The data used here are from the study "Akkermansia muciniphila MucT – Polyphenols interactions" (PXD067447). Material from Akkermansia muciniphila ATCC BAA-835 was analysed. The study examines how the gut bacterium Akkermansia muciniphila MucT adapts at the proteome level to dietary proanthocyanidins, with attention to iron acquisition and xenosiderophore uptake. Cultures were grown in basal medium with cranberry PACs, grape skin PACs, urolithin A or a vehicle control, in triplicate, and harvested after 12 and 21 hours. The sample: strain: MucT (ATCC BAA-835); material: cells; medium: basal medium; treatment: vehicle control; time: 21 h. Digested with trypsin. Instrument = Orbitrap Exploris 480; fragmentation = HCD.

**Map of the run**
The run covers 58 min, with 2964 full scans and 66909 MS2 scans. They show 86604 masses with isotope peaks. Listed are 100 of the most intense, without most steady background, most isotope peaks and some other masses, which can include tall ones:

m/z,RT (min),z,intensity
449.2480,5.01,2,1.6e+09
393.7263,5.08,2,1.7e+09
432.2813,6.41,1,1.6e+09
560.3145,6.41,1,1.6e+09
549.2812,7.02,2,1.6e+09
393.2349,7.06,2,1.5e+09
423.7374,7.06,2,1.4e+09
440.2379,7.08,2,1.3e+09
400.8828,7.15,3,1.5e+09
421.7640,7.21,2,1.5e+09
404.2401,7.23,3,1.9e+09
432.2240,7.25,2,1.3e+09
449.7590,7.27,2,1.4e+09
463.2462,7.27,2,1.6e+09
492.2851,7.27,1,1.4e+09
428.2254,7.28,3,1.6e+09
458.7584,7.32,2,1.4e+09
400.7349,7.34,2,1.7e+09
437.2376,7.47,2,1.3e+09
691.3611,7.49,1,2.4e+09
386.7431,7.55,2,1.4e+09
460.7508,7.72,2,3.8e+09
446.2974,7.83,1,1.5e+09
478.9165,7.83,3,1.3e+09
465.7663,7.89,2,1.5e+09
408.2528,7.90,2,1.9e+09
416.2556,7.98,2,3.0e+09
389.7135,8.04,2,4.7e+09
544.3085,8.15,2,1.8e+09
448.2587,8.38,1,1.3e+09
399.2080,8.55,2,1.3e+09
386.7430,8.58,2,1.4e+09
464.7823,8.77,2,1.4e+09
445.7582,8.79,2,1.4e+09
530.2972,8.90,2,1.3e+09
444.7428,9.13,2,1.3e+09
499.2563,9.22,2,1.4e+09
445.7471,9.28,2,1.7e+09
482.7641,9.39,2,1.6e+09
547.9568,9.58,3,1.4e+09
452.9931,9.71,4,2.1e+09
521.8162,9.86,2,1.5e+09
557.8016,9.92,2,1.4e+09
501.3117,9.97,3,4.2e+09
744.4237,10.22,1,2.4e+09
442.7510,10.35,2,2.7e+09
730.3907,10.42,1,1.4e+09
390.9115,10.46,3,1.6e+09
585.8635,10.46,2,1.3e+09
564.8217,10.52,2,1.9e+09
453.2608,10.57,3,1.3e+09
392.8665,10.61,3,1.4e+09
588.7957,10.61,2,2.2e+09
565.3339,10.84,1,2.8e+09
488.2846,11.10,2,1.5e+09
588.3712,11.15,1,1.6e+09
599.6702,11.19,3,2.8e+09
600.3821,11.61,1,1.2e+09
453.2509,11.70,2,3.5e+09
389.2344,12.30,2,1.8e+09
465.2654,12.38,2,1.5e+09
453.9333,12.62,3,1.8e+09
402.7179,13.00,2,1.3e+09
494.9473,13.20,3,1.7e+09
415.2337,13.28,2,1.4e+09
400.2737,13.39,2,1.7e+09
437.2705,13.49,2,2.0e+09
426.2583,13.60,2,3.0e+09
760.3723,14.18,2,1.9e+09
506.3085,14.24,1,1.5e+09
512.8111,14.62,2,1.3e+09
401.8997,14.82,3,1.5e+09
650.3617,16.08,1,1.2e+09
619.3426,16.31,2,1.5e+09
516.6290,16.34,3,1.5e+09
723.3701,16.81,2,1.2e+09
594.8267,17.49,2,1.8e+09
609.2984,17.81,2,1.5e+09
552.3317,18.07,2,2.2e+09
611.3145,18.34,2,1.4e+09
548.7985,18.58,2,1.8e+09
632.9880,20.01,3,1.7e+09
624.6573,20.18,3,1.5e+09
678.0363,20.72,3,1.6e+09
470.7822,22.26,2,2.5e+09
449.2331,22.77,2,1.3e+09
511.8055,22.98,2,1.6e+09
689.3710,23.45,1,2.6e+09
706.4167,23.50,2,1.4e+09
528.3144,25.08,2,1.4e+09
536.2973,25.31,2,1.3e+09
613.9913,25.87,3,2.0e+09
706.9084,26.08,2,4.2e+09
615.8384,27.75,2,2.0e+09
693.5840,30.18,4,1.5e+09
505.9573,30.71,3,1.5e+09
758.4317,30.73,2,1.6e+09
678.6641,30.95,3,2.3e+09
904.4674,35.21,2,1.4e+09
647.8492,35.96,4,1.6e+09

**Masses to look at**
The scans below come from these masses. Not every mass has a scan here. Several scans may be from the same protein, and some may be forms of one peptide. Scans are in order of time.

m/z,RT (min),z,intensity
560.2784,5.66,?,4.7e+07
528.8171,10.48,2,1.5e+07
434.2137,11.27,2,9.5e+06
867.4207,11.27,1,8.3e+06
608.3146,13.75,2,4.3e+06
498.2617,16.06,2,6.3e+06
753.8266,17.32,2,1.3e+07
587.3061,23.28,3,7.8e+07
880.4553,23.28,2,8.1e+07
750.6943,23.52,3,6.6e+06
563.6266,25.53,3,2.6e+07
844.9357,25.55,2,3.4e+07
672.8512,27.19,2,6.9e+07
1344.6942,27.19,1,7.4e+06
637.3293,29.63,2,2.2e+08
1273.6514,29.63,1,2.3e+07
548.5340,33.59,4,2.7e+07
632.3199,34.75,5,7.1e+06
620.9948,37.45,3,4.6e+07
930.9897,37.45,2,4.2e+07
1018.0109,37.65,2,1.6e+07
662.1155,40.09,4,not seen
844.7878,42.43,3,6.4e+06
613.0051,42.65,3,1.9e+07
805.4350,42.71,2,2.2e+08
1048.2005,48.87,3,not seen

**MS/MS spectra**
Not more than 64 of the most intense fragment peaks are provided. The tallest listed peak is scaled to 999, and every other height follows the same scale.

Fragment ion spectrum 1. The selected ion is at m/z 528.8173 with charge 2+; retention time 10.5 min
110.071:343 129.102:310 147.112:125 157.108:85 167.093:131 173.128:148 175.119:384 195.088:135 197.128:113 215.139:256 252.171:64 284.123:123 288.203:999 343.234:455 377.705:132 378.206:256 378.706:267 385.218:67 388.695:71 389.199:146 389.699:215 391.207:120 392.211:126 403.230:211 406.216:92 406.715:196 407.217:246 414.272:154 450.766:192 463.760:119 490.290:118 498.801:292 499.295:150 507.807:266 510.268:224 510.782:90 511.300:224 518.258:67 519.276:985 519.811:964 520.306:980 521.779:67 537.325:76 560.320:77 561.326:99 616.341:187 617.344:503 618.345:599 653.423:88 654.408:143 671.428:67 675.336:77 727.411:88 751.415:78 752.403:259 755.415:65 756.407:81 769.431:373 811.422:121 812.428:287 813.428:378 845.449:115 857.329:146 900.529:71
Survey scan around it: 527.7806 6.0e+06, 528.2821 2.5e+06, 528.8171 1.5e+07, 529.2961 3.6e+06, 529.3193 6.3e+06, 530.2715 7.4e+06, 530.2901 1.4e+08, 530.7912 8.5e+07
Annotated peaks: [(288.203, "y2"), (520.306, "precursor-NH3++"), (519.811, "precursor-H2O++"), (175.119, "y1"), (769.431, "b6"), (752.403, "b6-NH3"), (403.230, "y3"), (450.766, "y7++"), (654.408, "b5"), (157.108, "y1-H2O"), (751.415, "b6-H2O"), (900.529, "y7"), (518.258, "y4"), (385.218, "b6++")]
Candidate sequences:
- RILRDDIR	99%
Source protein: DNA polymerase III delta' subunit (Amuc_0612, B2UPH2)

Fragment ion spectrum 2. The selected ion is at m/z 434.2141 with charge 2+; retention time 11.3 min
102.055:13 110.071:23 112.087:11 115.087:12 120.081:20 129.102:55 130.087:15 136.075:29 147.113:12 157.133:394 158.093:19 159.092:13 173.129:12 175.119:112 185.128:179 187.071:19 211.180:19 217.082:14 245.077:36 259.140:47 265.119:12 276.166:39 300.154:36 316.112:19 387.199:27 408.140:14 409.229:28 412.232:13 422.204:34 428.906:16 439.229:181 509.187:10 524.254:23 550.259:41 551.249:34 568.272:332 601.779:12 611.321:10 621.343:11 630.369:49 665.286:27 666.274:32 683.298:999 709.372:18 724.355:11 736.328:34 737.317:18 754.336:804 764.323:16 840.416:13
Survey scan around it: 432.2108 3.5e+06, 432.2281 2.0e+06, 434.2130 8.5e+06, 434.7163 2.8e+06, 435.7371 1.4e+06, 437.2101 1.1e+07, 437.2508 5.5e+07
Annotated peaks: [(683.298, "y5"), (754.336, "y6"), (157.133, "a2"), (568.272, "y4"), (439.229, "y3"), (185.128, "b2"), (175.119, "y1"), (259.140, "y2-NH3"), (550.259, "y4-H2O"), (276.166, "y2"), (245.077, "int(DE)"), (300.154, "b3"), (551.249, "y4-NH3"), (422.204, "y3-NH3"), (736.328, "y6-H2O"), (666.274, "y5-NH3"), (136.075, "Imm-Y"), (665.286, "y5-H2O"), (187.071, "int(AD)"), (158.093, "y1-NH3"), (316.112, "int(ADE)"), (217.082, "int(DE-CO)"), (408.140, "int(DEY)"), (102.055, "Imm-E"), (265.119, "int(YT)"), (112.087, "Imm-R-NH3"), (509.187, "int(DEYT)")]
Candidate sequences:
- LADEYTR	99%
Source protein: Sel1 domain protein repeat-containing protein (Amuc_1404, B2UKV4)

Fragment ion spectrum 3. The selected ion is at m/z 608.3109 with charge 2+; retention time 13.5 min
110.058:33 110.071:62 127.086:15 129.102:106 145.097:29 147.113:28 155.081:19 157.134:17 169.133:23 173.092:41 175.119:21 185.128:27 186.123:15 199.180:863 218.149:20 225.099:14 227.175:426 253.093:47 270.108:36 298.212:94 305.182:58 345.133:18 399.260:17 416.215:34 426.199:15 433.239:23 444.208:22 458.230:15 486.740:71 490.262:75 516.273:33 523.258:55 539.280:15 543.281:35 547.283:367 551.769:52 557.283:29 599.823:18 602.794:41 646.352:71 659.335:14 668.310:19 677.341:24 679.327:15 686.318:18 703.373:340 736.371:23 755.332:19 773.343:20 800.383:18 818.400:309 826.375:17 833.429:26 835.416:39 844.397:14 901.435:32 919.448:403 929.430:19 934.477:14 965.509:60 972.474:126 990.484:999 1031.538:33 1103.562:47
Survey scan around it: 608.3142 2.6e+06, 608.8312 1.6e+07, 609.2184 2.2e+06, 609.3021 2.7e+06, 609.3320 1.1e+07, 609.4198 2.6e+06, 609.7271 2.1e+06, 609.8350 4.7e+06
Annotated peaks: [(523.258, "y9++"), (551.769, "y10++"), (833.429, "y7"), (677.341, "y5"), (175.119, "y1"), (539.280, "b6"), (659.335, "y5-H2O")]
Candidate sequences:
- LGPDGVEKNMR	90%
Source protein: Sel1 domain protein repeat-containing protein (Amuc_1404, B2UKV4)

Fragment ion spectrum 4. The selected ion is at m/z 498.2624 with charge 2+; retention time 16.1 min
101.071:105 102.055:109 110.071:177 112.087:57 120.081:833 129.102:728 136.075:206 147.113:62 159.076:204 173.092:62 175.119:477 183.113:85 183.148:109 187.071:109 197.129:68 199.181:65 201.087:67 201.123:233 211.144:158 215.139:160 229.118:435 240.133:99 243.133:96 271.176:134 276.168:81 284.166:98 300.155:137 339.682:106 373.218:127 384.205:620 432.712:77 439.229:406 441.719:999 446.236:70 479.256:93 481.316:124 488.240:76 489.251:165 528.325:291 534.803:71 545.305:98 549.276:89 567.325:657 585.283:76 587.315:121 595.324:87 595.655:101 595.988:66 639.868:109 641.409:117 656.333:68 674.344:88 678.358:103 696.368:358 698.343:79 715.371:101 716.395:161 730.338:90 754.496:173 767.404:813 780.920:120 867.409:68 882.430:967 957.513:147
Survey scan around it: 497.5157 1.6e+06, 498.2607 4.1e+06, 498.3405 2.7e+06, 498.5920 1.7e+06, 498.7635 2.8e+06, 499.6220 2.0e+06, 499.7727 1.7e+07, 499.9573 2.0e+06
Annotated peaks: [(441.719, "y7++"), (882.430, "y7"), (767.404, "y6"), (129.102, "y1-H2O"), (567.325, "y4"), (384.205, "y6++"), (229.118, "b2"), (696.368, "y5"), (201.123, "a2"), (136.075, "Imm-Y"), (159.076, "int(DA-CO)"), (489.251, "precursor-H2O++"), (300.155, "b3"), (102.055, "Imm-E"), (187.071, "int(DA)"), (339.682, "y5-H2O++"), (678.358, "y5-H2O"), (284.166, "y4++"), (432.712, "y7-H2O++"), (201.087, "int(AE)"), (147.113, "y1"), (173.092, "int(AE-CO)"), (112.087, "Imm-R-NH3")]
Candidate sequences:
- LDAEYTRK	35%
- other	65%

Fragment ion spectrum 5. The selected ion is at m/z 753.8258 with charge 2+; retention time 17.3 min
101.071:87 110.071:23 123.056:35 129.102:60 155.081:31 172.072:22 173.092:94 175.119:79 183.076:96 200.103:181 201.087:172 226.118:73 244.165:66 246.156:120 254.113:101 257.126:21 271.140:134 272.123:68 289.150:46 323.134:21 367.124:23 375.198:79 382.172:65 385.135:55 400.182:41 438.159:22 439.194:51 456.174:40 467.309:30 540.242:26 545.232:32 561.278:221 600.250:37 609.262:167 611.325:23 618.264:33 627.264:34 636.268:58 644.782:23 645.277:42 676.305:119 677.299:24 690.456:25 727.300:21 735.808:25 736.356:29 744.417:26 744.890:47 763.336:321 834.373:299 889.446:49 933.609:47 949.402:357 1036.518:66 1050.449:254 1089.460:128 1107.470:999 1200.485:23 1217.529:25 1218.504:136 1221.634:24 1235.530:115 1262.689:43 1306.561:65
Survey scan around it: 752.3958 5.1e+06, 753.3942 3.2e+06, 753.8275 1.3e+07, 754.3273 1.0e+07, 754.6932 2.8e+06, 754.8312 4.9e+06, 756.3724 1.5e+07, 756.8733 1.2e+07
Annotated peaks: [(1107.470, "y10"), (949.402, "y8"), (763.336, "y6"), (834.373, "y7"), (1050.449, "y9"), (561.278, "y4"), (200.103, "int(AQ)"), (201.087, "b2"), (609.262, "y11-H2O++"), (1218.504, "y11-NH3"), (271.140, "int(AAQ)"), (1089.460, "y10-H2O"), (246.156, "y2"), (676.305, "y5"), (1235.530, "y11"), (254.113, "b3-H2O"), (183.076, "b2-H2O"), (173.092, "a2"), (101.071, "Imm-Q"), (375.198, "y3"), (175.119, "y1"), (272.123, "b3"), (382.172, "b4-H2O"), (1306.561, "y12"), (439.194, "b5-H2O"), (645.277, "y12-NH3++"), (400.182, "b4"), (618.264, "y11++"), (545.232, "y10-H2O++"), (540.242, "b6-H2O"), (644.782, "y12-H2O++"), (257.126, "int(AQG)")]
Candidate sequences:
- EAAQGTDASDWEAR	99%
Source protein: DNA polymerase III delta' subunit (Amuc_0612, B2UPH2)

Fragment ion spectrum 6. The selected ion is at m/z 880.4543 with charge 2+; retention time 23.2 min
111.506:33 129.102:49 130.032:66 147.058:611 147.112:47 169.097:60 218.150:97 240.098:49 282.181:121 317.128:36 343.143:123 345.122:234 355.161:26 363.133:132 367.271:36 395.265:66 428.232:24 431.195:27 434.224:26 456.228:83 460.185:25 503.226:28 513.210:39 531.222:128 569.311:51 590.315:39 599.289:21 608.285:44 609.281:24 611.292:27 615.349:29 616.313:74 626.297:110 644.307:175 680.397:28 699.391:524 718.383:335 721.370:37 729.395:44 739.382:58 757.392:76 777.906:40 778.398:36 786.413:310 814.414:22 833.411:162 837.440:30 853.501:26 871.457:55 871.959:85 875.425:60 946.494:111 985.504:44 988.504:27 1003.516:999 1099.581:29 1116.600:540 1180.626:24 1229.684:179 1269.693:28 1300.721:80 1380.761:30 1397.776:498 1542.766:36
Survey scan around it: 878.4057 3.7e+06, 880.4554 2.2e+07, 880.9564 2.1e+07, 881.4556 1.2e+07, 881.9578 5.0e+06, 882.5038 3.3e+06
Annotated peaks: [(1003.516, "y10"), (1116.600, "y11"), (699.391, "y14++"), (1397.776, "y14"), (718.383, "y7"), (786.413, "y15++"), (345.122, "b3-H2O"), (1229.684, "y12"), (644.307, "b6"), (833.411, "y8"), (363.133, "b3"), (531.222, "b5"), (343.143, "int(C(pam)PA)"), (282.181, "int(PAL)"), (946.494, "y9"), (626.297, "b6-H2O"), (218.150, "y2"), (456.228, "int(C(pam)PAL)"), (1300.721, "y13"), (757.392, "b7"), (616.313, "a6"), (395.265, "int(PALI)"), (169.097, "int(PA)"), (739.382, "b7-H2O"), (129.102, "y1-H2O"), (147.112, "y1"), (729.395, "a7"), (985.504, "y10-H2O"), (777.906, "y15-NH3++"), (513.210, "b5-H2O"), (1542.766, "b15"), (615.349, "y12++"), (1099.581, "y11-NH3"), (503.226, "a5"), (434.224, "y4"), (460.185, "b4"), (814.414, "b8")]
Candidate sequences:
- STC(pam)PALIGLDGARSEAK	90%
Source protein: Polyprenyl synthetase (Amuc_1264, B2URK4)

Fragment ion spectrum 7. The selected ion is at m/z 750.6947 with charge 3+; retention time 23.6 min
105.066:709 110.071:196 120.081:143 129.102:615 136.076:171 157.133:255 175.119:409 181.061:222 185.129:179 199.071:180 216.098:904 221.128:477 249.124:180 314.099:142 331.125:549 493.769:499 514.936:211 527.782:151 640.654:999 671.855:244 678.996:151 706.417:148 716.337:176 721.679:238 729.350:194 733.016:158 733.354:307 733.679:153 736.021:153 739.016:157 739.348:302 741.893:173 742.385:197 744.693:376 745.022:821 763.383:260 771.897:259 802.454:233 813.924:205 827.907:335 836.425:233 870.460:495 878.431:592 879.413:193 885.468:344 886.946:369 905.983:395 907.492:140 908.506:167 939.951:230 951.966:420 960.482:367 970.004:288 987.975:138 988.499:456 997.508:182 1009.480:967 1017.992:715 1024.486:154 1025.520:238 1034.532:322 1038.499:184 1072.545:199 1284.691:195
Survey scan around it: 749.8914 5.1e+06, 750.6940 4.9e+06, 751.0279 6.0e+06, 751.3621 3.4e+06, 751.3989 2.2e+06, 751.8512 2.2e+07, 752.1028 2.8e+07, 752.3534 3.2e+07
Annotated peaks: [(640.654, "y15+++"), (1009.480, "y16-NH3++"), (216.098, "b2"), (745.022, "precursor-NH3+++"), (1017.992, "y16++"), (878.431, "y14-NH3++"), (331.125, "b3"), (493.769, "y7++"), (221.128, "int(FT-CO)"), (951.966, "y15-NH3++"), (175.119, "y1"), (744.693, "precursor-H2O+++"), (886.946, "y14++"), (960.482, "y15++"), (827.907, "y13-NH3++"), (763.383, "y12-NH3++"), (771.897, "y12++"), (671.855, "y10++"), (721.679, "y17+++"), (836.425, "y13++"), (199.071, "b2-NH3"), (249.124, "int(FT)"), (678.996, "y16+++"), (120.081, "Imm-F"), (314.099, "b3-NH3")]
Candidate sequences:
- SQDFTEAEAREWQNRNLR	90%
Source protein: Sel1 domain protein repeat-containing protein (Amuc_1404, B2UKV4)

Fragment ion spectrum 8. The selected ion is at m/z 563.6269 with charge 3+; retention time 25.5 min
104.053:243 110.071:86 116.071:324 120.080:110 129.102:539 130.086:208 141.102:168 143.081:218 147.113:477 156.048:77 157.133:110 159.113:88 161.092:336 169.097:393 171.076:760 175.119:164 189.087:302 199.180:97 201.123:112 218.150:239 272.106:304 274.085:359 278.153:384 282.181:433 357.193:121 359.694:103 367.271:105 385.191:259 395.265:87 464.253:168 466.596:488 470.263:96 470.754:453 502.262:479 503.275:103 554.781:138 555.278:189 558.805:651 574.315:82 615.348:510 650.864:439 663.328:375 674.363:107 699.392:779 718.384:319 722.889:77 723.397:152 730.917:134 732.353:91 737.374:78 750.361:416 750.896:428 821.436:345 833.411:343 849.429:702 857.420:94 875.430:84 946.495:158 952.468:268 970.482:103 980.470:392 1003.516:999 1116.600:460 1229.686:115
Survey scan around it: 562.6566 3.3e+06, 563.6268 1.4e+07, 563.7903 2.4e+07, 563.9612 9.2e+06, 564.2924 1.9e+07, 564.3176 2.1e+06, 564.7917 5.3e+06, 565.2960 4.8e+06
Relative to scan 6, this peptide measures about 71.04 Da lighter. Recurring here: scan 6's y7, y8, y9, y10, y11, y12, y12++ and y14++. Shifted by that mass, divided by the ion's charge: that scan's y15++ to 750.896.
Annotated peaks: [(1003.516, "y10"), (699.392, "y14++"), (171.076, "b2-H2O"), (558.805, "y11++"), (129.102, "y1-H2O"), (615.348, "y12++"), (466.596, "y14+++"), (502.262, "y10++"), (147.113, "y1"), (1116.600, "y11"), (650.864, "y13++"), (282.181, "int(PAL)"), (750.896, "y15++"), (169.097, "int(PA)"), (663.328, "b14-NH3++"), (274.085, "b3-H2O"), (833.411, "y8"), (161.092, "a2"), (718.384, "y7"), (272.106, "int(CPA)"), (189.087, "b2"), (385.191, "int(CPAL)"), (218.150, "y2"), (130.086, "y1-NH3"), (141.102, "int(PA-CO)"), (946.495, "y9"), (1229.686, "y12"), (201.123, "y2-NH3"), (359.694, "y7++"), (395.265, "int(PALI)")]
Candidate sequences:
- STCPALIGLDGARSEAK	99%
Source protein: Polyprenyl synthetase (Amuc_1264, B2URK4)

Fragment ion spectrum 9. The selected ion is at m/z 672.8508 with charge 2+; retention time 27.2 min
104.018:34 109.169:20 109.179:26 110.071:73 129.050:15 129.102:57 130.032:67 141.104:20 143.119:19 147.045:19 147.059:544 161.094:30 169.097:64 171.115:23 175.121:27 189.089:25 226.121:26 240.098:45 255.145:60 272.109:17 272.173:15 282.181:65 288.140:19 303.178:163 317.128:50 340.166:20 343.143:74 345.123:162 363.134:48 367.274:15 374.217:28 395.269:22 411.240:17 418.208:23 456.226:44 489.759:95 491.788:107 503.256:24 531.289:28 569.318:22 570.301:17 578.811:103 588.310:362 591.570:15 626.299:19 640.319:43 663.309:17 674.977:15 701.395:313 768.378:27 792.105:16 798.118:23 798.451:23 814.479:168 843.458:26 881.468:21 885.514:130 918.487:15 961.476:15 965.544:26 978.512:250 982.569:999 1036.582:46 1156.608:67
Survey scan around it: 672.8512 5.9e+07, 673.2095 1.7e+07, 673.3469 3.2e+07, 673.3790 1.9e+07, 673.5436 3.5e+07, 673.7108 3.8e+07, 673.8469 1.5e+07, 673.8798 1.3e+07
Against scan 6, the neutral mass is about 415.21 Da lighter. Recurring here: scan 6's b3. Moved by the same mass: that scan's y7 to 303.178 (y3 here), y8 to 418.208 (y4 here), y9 to 531.289 (y5 here), y10 to 588.310 (y6 here), y11 to 701.395 (y7 here).
Annotated peaks: [(982.569, "y10"), (588.310, "y6"), (701.395, "y7"), (814.479, "y8"), (303.178, "y3"), (345.123, "b3-H2O"), (885.514, "y9"), (491.788, "y10++"), (578.811, "y11++"), (343.143, "int(C(pam)PA)"), (1156.608, "y11"), (282.181, "int(PAL)"), (169.097, "int(PA)"), (363.134, "b3"), (456.226, "int(C(pam)PAL)"), (161.094, "a2"), (531.289, "y5"), (175.121, "y1"), (965.544, "y10-NH3"), (189.089, "b2"), (171.115, "int(IG)"), (418.208, "y4"), (395.269, "int(PALI)"), (141.104, "int(PA-CO)"), (626.299, "b6-H2O"), (143.119, "int(IG-CO)"), (570.301, "y6-H2O"), (272.109, "int(C(pam)P)")]
Candidate sequences:
- STC(pam)PALIGLDGAR	90%
Source protein: Polyprenyl synthetase (Amuc_1264, B2URK4)

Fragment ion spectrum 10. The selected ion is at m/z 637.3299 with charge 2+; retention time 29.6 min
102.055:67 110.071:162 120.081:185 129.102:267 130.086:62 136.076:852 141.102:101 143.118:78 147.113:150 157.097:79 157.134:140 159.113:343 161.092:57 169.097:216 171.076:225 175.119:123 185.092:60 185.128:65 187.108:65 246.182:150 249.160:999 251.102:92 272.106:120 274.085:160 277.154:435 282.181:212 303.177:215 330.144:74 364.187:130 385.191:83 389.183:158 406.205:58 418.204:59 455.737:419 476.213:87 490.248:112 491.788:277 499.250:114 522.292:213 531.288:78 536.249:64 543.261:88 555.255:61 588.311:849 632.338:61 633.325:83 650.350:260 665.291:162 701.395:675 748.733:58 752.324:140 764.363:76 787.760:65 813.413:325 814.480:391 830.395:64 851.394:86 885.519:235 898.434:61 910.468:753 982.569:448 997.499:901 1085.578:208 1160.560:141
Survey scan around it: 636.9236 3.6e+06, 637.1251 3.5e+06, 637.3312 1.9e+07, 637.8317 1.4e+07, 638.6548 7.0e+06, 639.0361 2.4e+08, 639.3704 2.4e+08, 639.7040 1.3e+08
Against scan 9, this peptide measures about 71.04 Da lighter. The peaks in common include scan 9's y4, y5, y6, y7, y8, y9, y10 and y10++. Moved by the same mass: that scan's y11 to 1085.578.
Annotated peaks: [(588.311, "y6"), (701.395, "y7"), (982.569, "y10"), (814.480, "y8"), (491.788, "y10++"), (885.519, "y9"), (171.076, "b2-H2O"), (303.177, "y3"), (282.181, "int(PAL)"), (1085.578, "y11"), (274.085, "b3-H2O"), (175.119, "y1"), (272.106, "int(CPA)"), (385.191, "int(CPAL)"), (531.288, "y5"), (555.255, "b6-H2O"), (418.204, "y4"), (161.092, "a2")]
Candidate sequences:
- STCPALIGLDGAR	99%
Source protein: Polyprenyl synthetase (Amuc_1264, B2URK4)
Apparently also in the isolation window: LYSPYQFEVK, 2+, precursor 637.33. Ions: y1 147.113, y2 246.182, b2 277.154, b3 364.187, y4 522.292, y5 650.350, y6 813.413, y7 910.468, y8 997.499, y9 1160.560

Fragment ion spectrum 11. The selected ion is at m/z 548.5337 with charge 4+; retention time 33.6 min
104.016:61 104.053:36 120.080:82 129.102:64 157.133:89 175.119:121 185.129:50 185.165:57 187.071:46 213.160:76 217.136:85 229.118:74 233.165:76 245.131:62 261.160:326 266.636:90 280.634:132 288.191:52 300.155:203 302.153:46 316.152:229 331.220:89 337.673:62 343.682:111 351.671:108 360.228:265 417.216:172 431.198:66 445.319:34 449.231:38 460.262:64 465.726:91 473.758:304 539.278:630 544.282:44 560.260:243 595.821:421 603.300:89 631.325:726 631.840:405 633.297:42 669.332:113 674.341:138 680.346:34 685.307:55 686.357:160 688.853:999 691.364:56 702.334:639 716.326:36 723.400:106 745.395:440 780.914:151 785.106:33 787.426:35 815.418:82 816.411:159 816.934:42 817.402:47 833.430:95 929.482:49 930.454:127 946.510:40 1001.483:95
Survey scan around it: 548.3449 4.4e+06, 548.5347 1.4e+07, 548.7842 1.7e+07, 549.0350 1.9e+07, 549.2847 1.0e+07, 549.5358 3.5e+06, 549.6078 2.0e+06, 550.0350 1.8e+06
Annotated peaks: [(688.853, "y11++"), (702.334, "b6"), (539.278, "y8++"), (745.395, "y12++"), (595.821, "y9++"), (261.160, "int(IF)"), (473.758, "y7++"), (560.260, "b4"), (316.152, "b5++"), (300.155, "int(ALD)"), (417.216, "y6++"), (686.357, "y5"), (780.914, "y13++"), (674.341, "a6"), (280.634, "b4++"), (930.454, "b8"), (175.119, "y1"), (669.332, "y5-NH3"), (343.682, "y5++"), (351.671, "b6++"), (1001.483, "b9"), (833.430, "y6"), (465.726, "b8++"), (157.133, "int(AL-CO)"), (331.220, "y2"), (217.136, "int(LM-CO)"), (815.418, "b7"), (120.080, "Imm-F"), (233.165, "int(IF-CO)"), (229.118, "int(LD)"), (431.198, "int(DALM)"), (460.262, "y3"), (245.131, "int(LM)"), (685.307, "b6-NH3"), (185.129, "int(AL)"), (929.482, "y7-NH3"), (187.071, "int(DA)"), (946.510, "y7"), (104.053, "Imm-M"), (787.426, "a7"), (680.346, "y11-NH3++")]
Candidate sequences:
- C(pam)RTQAALDALMIFPEERR	70%
- other	30%
Source protein: Polyprenyl synthetase (Amuc_1264, B2URK4), if the peptide is right

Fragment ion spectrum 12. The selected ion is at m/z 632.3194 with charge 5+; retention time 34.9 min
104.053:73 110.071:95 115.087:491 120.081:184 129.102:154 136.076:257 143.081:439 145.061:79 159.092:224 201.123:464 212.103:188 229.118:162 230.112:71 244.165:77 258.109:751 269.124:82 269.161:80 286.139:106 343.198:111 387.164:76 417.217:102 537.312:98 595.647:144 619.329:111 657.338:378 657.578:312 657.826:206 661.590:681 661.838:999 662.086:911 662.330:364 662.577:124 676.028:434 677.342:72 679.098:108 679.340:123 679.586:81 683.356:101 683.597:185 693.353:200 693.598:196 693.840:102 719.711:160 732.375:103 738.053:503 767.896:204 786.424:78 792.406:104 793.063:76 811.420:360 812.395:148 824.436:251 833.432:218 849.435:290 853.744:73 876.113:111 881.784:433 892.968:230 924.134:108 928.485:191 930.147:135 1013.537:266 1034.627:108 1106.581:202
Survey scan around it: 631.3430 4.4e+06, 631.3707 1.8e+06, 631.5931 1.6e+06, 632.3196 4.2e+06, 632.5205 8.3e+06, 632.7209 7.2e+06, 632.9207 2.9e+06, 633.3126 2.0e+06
Annotated peaks: [(258.109, "b3"), (738.053, "y19+++"), (115.087, "a2"), (201.123, "int(DL-CO)"), (143.081, "b2"), (676.028, "y18+++"), (881.784, "y23+++"), (811.420, "y21+++"), (849.435, "y22+++"), (1013.537, "y18++"), (136.076, "Imm-Y"), (824.436, "y14++"), (892.968, "y15++"), (159.092, "Imm-W"), (833.432, "y7"), (767.896, "y13++"), (1106.581, "y19++"), (928.485, "y16++"), (212.103, "int(PN)"), (229.118, "int(DL)"), (812.395, "b16++"), (595.647, "y15+++"), (619.329, "y16+++"), (286.139, "int(DLG)"), (792.406, "y20+++"), (417.217, "y7++"), (110.071, "Imm-H"), (269.124, "int(PNG)"), (145.061, "int(GS)"), (104.053, "Imm-M"), (677.342, "y5"), (230.112, "a3")]
Candidate sequences:
- AADLGSPNGYWGLAHLYRLGPDGVEKNMR	99%
Source protein: Sel1 domain protein repeat-containing protein (Amuc_1404, B2UKV4)

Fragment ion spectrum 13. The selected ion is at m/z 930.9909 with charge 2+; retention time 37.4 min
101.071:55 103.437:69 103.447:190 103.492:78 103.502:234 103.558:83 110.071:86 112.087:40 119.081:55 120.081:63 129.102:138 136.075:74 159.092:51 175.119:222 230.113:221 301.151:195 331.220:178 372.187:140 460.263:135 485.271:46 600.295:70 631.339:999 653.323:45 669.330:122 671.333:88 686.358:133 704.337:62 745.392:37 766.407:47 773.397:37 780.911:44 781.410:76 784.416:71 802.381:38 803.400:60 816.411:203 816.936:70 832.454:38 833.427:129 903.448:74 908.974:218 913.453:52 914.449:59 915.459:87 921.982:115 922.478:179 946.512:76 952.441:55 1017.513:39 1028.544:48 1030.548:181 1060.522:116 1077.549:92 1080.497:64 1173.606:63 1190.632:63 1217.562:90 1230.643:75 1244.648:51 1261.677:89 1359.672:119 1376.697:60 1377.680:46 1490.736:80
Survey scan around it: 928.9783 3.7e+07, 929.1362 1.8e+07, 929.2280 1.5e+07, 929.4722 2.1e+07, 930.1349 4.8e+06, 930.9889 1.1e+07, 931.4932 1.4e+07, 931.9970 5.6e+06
Annotated peaks: [(631.339, "y10++"), (175.119, "y1"), (230.113, "b2"), (301.151, "b3"), (922.478, "precursor-NH3++"), (331.220, "y2"), (372.187, "b4"), (460.263, "y3"), (686.358, "y5"), (833.427, "y6"), (669.330, "y5-NH3"), (1359.672, "y11-NH3"), (1060.522, "y8-NH3"), (921.982, "precursor-H2O++"), (1077.549, "y8"), (1261.677, "y10"), (671.333, "b7"), (915.459, "b9"), (781.410, "y13++ M+1"), (946.512, "y7"), (784.416, "b8"), (600.295, "b6"), (1190.632, "y9"), (120.081, "Imm-F"), (1173.606, "y9-NH3"), (1376.697, "y11"), (101.071, "Imm-Q"), (1244.648, "y10-NH3"), (1028.544, "b10"), (766.407, "b8-H2O"), (485.271, "b5"), (653.323, "b7-H2O"), (780.911, "y13++"), (112.087, "Imm-R-NH3"), (745.392, "y12++")]
Candidate sequences:
- TQAALDALMIFPEERR	99%
Source protein: Polyprenyl synthetase (Amuc_1264, B2URK4)

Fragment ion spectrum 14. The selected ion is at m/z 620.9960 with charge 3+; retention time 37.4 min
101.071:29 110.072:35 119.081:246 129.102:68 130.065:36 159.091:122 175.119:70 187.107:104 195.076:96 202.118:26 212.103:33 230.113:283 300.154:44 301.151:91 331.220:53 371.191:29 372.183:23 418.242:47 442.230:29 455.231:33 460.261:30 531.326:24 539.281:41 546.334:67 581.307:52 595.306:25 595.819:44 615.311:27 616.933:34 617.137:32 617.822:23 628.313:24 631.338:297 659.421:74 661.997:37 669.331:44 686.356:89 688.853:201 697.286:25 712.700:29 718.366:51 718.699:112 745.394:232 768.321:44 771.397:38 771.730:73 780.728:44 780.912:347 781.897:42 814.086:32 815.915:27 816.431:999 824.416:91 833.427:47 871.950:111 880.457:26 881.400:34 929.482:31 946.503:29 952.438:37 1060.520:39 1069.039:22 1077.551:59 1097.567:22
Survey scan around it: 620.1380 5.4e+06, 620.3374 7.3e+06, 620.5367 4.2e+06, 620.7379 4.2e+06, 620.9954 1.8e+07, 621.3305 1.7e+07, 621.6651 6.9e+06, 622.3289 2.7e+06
The same neutral mass as scan 13, in a different charge state and at about the same time. Shared peaks include that scan's y3, y5, y6, y7, y8, y10++, y12++ and y13++.
Annotated peaks: [(816.431, "y14++"), (780.912, "y13++"), (631.338, "y10++"), (230.113, "b2"), (745.394, "y12++"), (688.853, "y11++"), (871.950, "y15-NH3++"), (301.151, "b3"), (686.356, "y5"), (175.119, "y1"), (1077.551, "y8"), (331.220, "y2"), (833.427, "y6"), (595.819, "y9++"), (669.331, "y5-NH3"), (300.154, "int(ALD)"), (539.281, "y8++"), (1060.520, "y8-NH3"), (212.103, "b2-H2O"), (929.482, "y7-NH3"), (460.261, "y3"), (101.071, "Imm-Q"), (946.503, "y7"), (371.191, "int(AALD)"), (615.311, "precursor-NH3+++"), (880.457, "y15++"), (202.118, "a2"), (372.183, "b4")]
Candidate sequences:
- TQAALDALMIFPEERR	99%
Source protein: Polyprenyl synthetase (Amuc_1264, B2URK4)

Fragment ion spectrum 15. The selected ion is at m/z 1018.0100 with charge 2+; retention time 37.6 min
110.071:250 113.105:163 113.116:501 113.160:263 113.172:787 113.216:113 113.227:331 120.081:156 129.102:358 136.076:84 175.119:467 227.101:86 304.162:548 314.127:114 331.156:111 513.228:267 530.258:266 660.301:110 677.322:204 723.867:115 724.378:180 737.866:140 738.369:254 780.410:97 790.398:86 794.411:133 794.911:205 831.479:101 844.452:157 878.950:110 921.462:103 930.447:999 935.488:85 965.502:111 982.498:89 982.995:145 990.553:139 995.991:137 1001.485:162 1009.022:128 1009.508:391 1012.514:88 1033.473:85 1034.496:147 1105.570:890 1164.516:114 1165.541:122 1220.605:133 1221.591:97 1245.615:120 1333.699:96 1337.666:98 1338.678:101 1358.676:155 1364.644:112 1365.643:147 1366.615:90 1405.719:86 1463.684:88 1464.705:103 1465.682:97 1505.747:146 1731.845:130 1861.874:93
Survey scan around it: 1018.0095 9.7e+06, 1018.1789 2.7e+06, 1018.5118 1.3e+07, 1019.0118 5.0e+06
Annotated peaks: [(930.447, "b8"), (1105.570, "y9"), (304.162, "y2"), (175.119, "y1"), (1009.508, "precursor-NH3++"), (513.228, "y4-NH3"), (530.258, "y4"), (738.369, "y13++"), (677.322, "y5"), (1001.485, "b9"), (120.081, "Imm-F"), (1358.676, "b12"), (1505.747, "b13"), (1220.605, "y10"), (1731.845, "b15"), (1009.022, "precursor-H2O++"), (1245.615, "b11"), (314.127, "b2-NH3"), (331.156, "b2"), (660.301, "y5-NH3"), (921.462, "y7"), (1333.699, "y11"), (227.101, "int(PE)"), (790.398, "y6")]
Candidate sequences:
- C(pam)RTQAALDALMIFPEER	75%
- other	25%
Source protein: Polyprenyl synthetase (Amuc_1264, B2URK4), if the peptide is right

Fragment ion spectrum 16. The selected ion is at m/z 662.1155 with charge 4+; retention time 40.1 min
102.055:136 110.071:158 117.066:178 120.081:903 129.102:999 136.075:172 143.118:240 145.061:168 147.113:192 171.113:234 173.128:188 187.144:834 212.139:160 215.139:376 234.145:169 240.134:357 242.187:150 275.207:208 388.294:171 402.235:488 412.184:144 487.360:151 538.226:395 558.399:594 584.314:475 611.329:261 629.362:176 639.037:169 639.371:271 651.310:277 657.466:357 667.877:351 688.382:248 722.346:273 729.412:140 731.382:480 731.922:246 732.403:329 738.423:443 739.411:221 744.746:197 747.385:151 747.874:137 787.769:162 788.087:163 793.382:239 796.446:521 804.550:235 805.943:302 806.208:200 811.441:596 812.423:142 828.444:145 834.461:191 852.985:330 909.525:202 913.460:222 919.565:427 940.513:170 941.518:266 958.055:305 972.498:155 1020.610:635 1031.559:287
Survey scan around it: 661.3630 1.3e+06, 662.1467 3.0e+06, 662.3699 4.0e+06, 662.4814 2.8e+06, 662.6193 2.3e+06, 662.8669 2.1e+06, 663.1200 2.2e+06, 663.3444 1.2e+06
Annotated peaks: no ion series assigned
Candidate sequences: no confident match

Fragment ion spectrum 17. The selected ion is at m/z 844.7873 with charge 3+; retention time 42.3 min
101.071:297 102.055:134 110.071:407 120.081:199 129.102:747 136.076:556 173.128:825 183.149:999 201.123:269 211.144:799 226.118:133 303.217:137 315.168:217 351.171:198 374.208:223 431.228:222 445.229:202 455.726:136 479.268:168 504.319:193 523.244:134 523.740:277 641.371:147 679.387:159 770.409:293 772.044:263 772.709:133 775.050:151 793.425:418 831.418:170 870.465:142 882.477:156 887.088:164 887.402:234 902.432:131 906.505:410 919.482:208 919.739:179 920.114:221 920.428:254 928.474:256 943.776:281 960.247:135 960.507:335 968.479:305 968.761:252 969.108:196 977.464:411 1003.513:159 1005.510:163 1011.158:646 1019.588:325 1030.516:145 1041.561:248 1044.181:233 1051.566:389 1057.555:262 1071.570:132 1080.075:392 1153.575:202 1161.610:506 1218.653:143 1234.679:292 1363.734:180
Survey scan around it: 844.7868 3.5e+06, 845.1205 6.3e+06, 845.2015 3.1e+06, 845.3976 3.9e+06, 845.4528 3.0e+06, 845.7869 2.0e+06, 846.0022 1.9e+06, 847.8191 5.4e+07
Annotated peaks: [(183.149, "a2"), (173.128, "int(SL-CO)"), (211.144, "b2"), (129.102, "y1-H2O"), (136.076, "Imm-Y"), (1161.610, "y21++"), (793.425, "y7"), (906.505, "y8"), (1080.075, "y20++"), (1051.566, "y19++"), (1019.588, "y9"), (101.071, "Imm-Q"), (770.409, "b7"), (1234.679, "y11"), (201.123, "int(SL)"), (928.474, "b9"), (1041.561, "b10"), (374.208, "b3"), (431.228, "b4"), (315.168, "int(LNS)"), (351.171, "y3"), (1363.734, "y12"), (479.268, "y4"), (679.387, "y6"), (641.371, "b6"), (102.055, "Imm-E"), (1071.570, "y20-NH3++")]
Candidate sequences:
- PLYGPLETGLQESQLLNSLKTCK	99%
Source protein: Sel1 domain protein repeat-containing protein (Amuc_1404, B2UKV4)

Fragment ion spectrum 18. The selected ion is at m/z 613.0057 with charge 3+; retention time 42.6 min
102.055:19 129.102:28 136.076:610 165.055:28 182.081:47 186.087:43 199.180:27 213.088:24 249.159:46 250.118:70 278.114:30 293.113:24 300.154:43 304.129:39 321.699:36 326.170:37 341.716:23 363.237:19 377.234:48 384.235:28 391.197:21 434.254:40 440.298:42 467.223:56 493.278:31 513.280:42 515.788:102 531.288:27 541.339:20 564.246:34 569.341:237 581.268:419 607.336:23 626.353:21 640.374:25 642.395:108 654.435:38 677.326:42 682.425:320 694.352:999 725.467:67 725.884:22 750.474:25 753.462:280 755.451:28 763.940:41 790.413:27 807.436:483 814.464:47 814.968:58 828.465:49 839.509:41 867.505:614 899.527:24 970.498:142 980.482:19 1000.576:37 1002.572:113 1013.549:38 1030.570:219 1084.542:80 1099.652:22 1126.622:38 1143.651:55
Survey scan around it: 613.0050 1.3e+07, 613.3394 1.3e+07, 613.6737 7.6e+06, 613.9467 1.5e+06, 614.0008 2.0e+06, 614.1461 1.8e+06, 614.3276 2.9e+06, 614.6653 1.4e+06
Annotated peaks: [(694.352, "y5"), (867.505, "b8"), (136.076, "Imm-Y"), (807.436, "y6"), (581.268, "y4"), (682.425, "b6"), (753.462, "b7"), (569.341, "b5"), (1030.570, "b9"), (970.498, "y7"), (1002.572, "a9"), (515.788, "b9++"), (1084.542, "y8"), (250.118, "int(NY-CO)"), (725.467, "a7"), (467.223, "y3"), (1143.651, "b10"), (828.465, "b14++"), (377.234, "b7++"), (182.081, "y1"), (186.087, "int(AN)"), (440.298, "b4"), (513.280, "int(LNRE)"), (677.326, "y5-NH3"), (763.940, "b13++"), (839.509, "a8"), (434.254, "b8++"), (1126.622, "b10-NH3"), (1013.549, "b9-NH3"), (564.246, "y4-NH3"), (278.114, "int(NY)"), (384.235, "int(LNR)"), (790.413, "y6-NH3"), (293.113, "y2-H2O"), (341.716, "b6++"), (391.197, "int(NYL)"), (102.055, "Imm-E")]
Candidate sequences:
- ARLVELANYLLNREY	99%
Source protein: Polyprenyl synthetase (Amuc_1264, B2URK4)

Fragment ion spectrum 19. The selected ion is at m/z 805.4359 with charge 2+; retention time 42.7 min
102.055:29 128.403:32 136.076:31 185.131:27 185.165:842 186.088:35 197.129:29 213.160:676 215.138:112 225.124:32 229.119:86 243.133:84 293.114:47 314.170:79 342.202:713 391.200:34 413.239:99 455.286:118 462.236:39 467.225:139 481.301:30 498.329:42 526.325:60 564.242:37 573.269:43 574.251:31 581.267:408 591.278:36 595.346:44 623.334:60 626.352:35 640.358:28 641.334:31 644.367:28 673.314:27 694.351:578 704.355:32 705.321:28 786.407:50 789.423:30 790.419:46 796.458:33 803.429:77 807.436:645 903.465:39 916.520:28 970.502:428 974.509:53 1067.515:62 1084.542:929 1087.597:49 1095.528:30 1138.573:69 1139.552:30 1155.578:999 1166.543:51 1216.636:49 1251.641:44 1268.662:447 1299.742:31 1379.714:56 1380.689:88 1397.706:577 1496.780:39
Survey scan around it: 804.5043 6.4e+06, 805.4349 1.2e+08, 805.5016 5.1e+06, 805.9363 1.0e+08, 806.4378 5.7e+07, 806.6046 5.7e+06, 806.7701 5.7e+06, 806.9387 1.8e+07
Against scan 18, this peptide measures about 227.14 Da lighter. The peaks in common include that scan's y3, y4, y5, y6, y7 and y8. Shifted by that mass: scan 18's b4 to 213.160 (b2 here), b5 to 342.202 (b3 here), b6 to 455.286 (b4 here), b7 to 526.325 (b5 here), b9 to 803.429 (b7 here).
Annotated peaks: [(1155.578, "y9"), (1084.542, "y8"), (185.165, "a2"), (342.202, "b3"), (213.160, "b2"), (807.436, "y6"), (694.351, "y5"), (1397.706, "y11"), (1268.662, "y10"), (970.502, "y7"), (581.267, "y4"), (467.225, "y3"), (455.286, "b4"), (215.138, "int(EL-CO)"), (413.239, "int(VELA)"), (1380.689, "y11-NH3"), (229.119, "int(VE)"), (243.133, "int(EL)"), (314.170, "int(ELA)"), (803.429, "b7"), (1067.515, "y8-NH3"), (526.325, "b5"), (623.334, "b6-NH3"), (786.407, "b7-NH3"), (293.114, "y2-H2O"), (1251.641, "y10-NH3"), (498.329, "a5"), (1496.780, "y12"), (462.236, "int(LANY)"), (564.242, "y4-NH3"), (186.088, "int(AN)"), (391.200, "int(NYL)"), (225.124, "int(EL-H2O)"), (1299.742, "b11"), (136.076, "Imm-Y"), (789.423, "y6-H2O"), (102.055, "Imm-E"), (916.520, "b8")]
Candidate sequences:
- LVELANYLLNREY	99%
Source protein: Polyprenyl synthetase (Amuc_1264, B2URK4)

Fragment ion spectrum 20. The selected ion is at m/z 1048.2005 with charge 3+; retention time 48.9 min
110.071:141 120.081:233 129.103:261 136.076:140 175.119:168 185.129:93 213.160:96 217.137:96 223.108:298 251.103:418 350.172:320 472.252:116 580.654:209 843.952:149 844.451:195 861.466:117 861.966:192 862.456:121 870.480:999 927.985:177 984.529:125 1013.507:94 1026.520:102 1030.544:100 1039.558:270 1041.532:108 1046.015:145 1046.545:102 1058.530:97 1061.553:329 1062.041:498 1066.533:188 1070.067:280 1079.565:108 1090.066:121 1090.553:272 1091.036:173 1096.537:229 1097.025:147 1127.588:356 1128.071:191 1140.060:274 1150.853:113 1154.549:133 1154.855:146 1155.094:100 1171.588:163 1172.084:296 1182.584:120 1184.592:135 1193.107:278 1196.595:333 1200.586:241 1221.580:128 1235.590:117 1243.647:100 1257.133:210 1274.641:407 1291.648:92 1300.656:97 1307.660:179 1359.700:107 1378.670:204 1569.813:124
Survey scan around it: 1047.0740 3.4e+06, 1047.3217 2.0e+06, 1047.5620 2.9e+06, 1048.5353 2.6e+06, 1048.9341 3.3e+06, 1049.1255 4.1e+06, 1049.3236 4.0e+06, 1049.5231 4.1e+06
Annotated peaks: [(1062.041, "y18++"), (1196.595, "b12-H2O"), (1172.084, "y20++"), (1090.553, "y19++"), (1257.133, "y22++"), (1307.660, "y23++"), (175.119, "y1"), (1171.588, "b21++"), (136.076, "Imm-Y"), (1569.813, "y13"), (472.252, "y4"), (1041.532, "y9-NH3"), (1058.530, "y9"), (217.137, "a2"), (1013.507, "y17++")]
Candidate sequences:
- MLNGLTGIYGPPMN(deam)LPDWIEKESLPAER	70%
- other	30%
Source protein: Sel1 domain protein repeat-containing protein (Amuc_1404, B2UKV4), if the peptide is right

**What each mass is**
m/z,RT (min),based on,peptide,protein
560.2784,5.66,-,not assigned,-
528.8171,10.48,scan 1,RILRDDIR,DNA polymerase III delta' subunit (B2UPH2)
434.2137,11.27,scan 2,LADEYTR,Sel1 domain protein repeat-containing protein (B2UKV4)
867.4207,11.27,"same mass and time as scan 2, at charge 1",LADEYTR,Sel1 domain protein repeat-containing protein (B2UKV4)
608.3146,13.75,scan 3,LGPDGVEKNMR,Sel1 domain protein repeat-containing protein (B2UKV4)
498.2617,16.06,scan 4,LDAEYTRK (only a guess),-
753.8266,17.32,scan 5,EAAQGTDASDWEAR,DNA polymerase III delta' subunit (B2UPH2)
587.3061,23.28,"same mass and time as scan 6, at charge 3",STC(pam)PALIGLDGARSEAK,Polyprenyl synthetase (B2URK4)
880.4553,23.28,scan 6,STC(pam)PALIGLDGARSEAK,Polyprenyl synthetase (B2URK4)
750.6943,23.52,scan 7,SQDFTEAEAREWQNRNLR,Sel1 domain protein repeat-containing protein (B2UKV4)
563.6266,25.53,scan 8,STCPALIGLDGARSEAK,Polyprenyl synthetase (B2URK4)
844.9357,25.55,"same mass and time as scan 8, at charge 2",STCPALIGLDGARSEAK,Polyprenyl synthetase (B2URK4)
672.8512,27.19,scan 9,STC(pam)PALIGLDGAR,Polyprenyl synthetase (B2URK4)
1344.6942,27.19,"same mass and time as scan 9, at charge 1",STC(pam)PALIGLDGAR,Polyprenyl synthetase (B2URK4)
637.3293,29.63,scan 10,STCPALIGLDGAR,Polyprenyl synthetase (B2URK4)
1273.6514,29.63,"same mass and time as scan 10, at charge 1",STCPALIGLDGAR,Polyprenyl synthetase (B2URK4)
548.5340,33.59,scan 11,C(pam)RTQAALDALMIFPEERR (uncertain),"Polyprenyl synthetase (B2URK4), if the peptide is right"
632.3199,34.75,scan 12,AADLGSPNGYWGLAHLYRLGPDGVEKNMR,Sel1 domain protein repeat-containing protein (B2UKV4)
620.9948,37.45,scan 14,TQAALDALMIFPEERR,Polyprenyl synthetase (B2URK4)
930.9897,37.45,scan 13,TQAALDALMIFPEERR,Polyprenyl synthetase (B2URK4)
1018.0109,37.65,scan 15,C(pam)RTQAALDALMIFPEER (uncertain),"Polyprenyl synthetase (B2URK4), if the peptide is right"
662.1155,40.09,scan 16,not assigned,-
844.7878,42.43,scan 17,PLYGPLETGLQESQLLNSLKTCK,Sel1 domain protein repeat-containing protein (B2UKV4)
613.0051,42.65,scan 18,ARLVELANYLLNREY,Polyprenyl synthetase (B2URK4)
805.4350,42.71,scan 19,LVELANYLLNREY,Polyprenyl synthetase (B2URK4)
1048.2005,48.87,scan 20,MLNGLTGIYGPPMN(deam)LPDWIEKESLPAER (uncertain),"Sel1 domain protein repeat-containing protein (B2UKV4), if the peptide is right"

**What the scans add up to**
- Scans 1 and 5: 2 peptides of DNA polymerase III delta' subunit (Amuc_0612, B2UPH2). These scans cover residues 73-80 and 214-227 of its 322 residues.
- Scans 2, 3, 7, 12 and 17: 5 peptides of Sel1 domain protein repeat-containing protein (Amuc_1404, B2UKV4). These scans cover residues 23-45, 234-269 and 293-310 of its 373 residues. Scan 20 may belong here too.
- Scans 6, 8, 9, 10, 13, 14, 18 and 19: 5 peptides of Polyprenyl synthetase (Amuc_1264, B2URK4). These scans cover residues 248-264 and 267-297 of its 297 residues. Scans 11 and 15 may belong here too.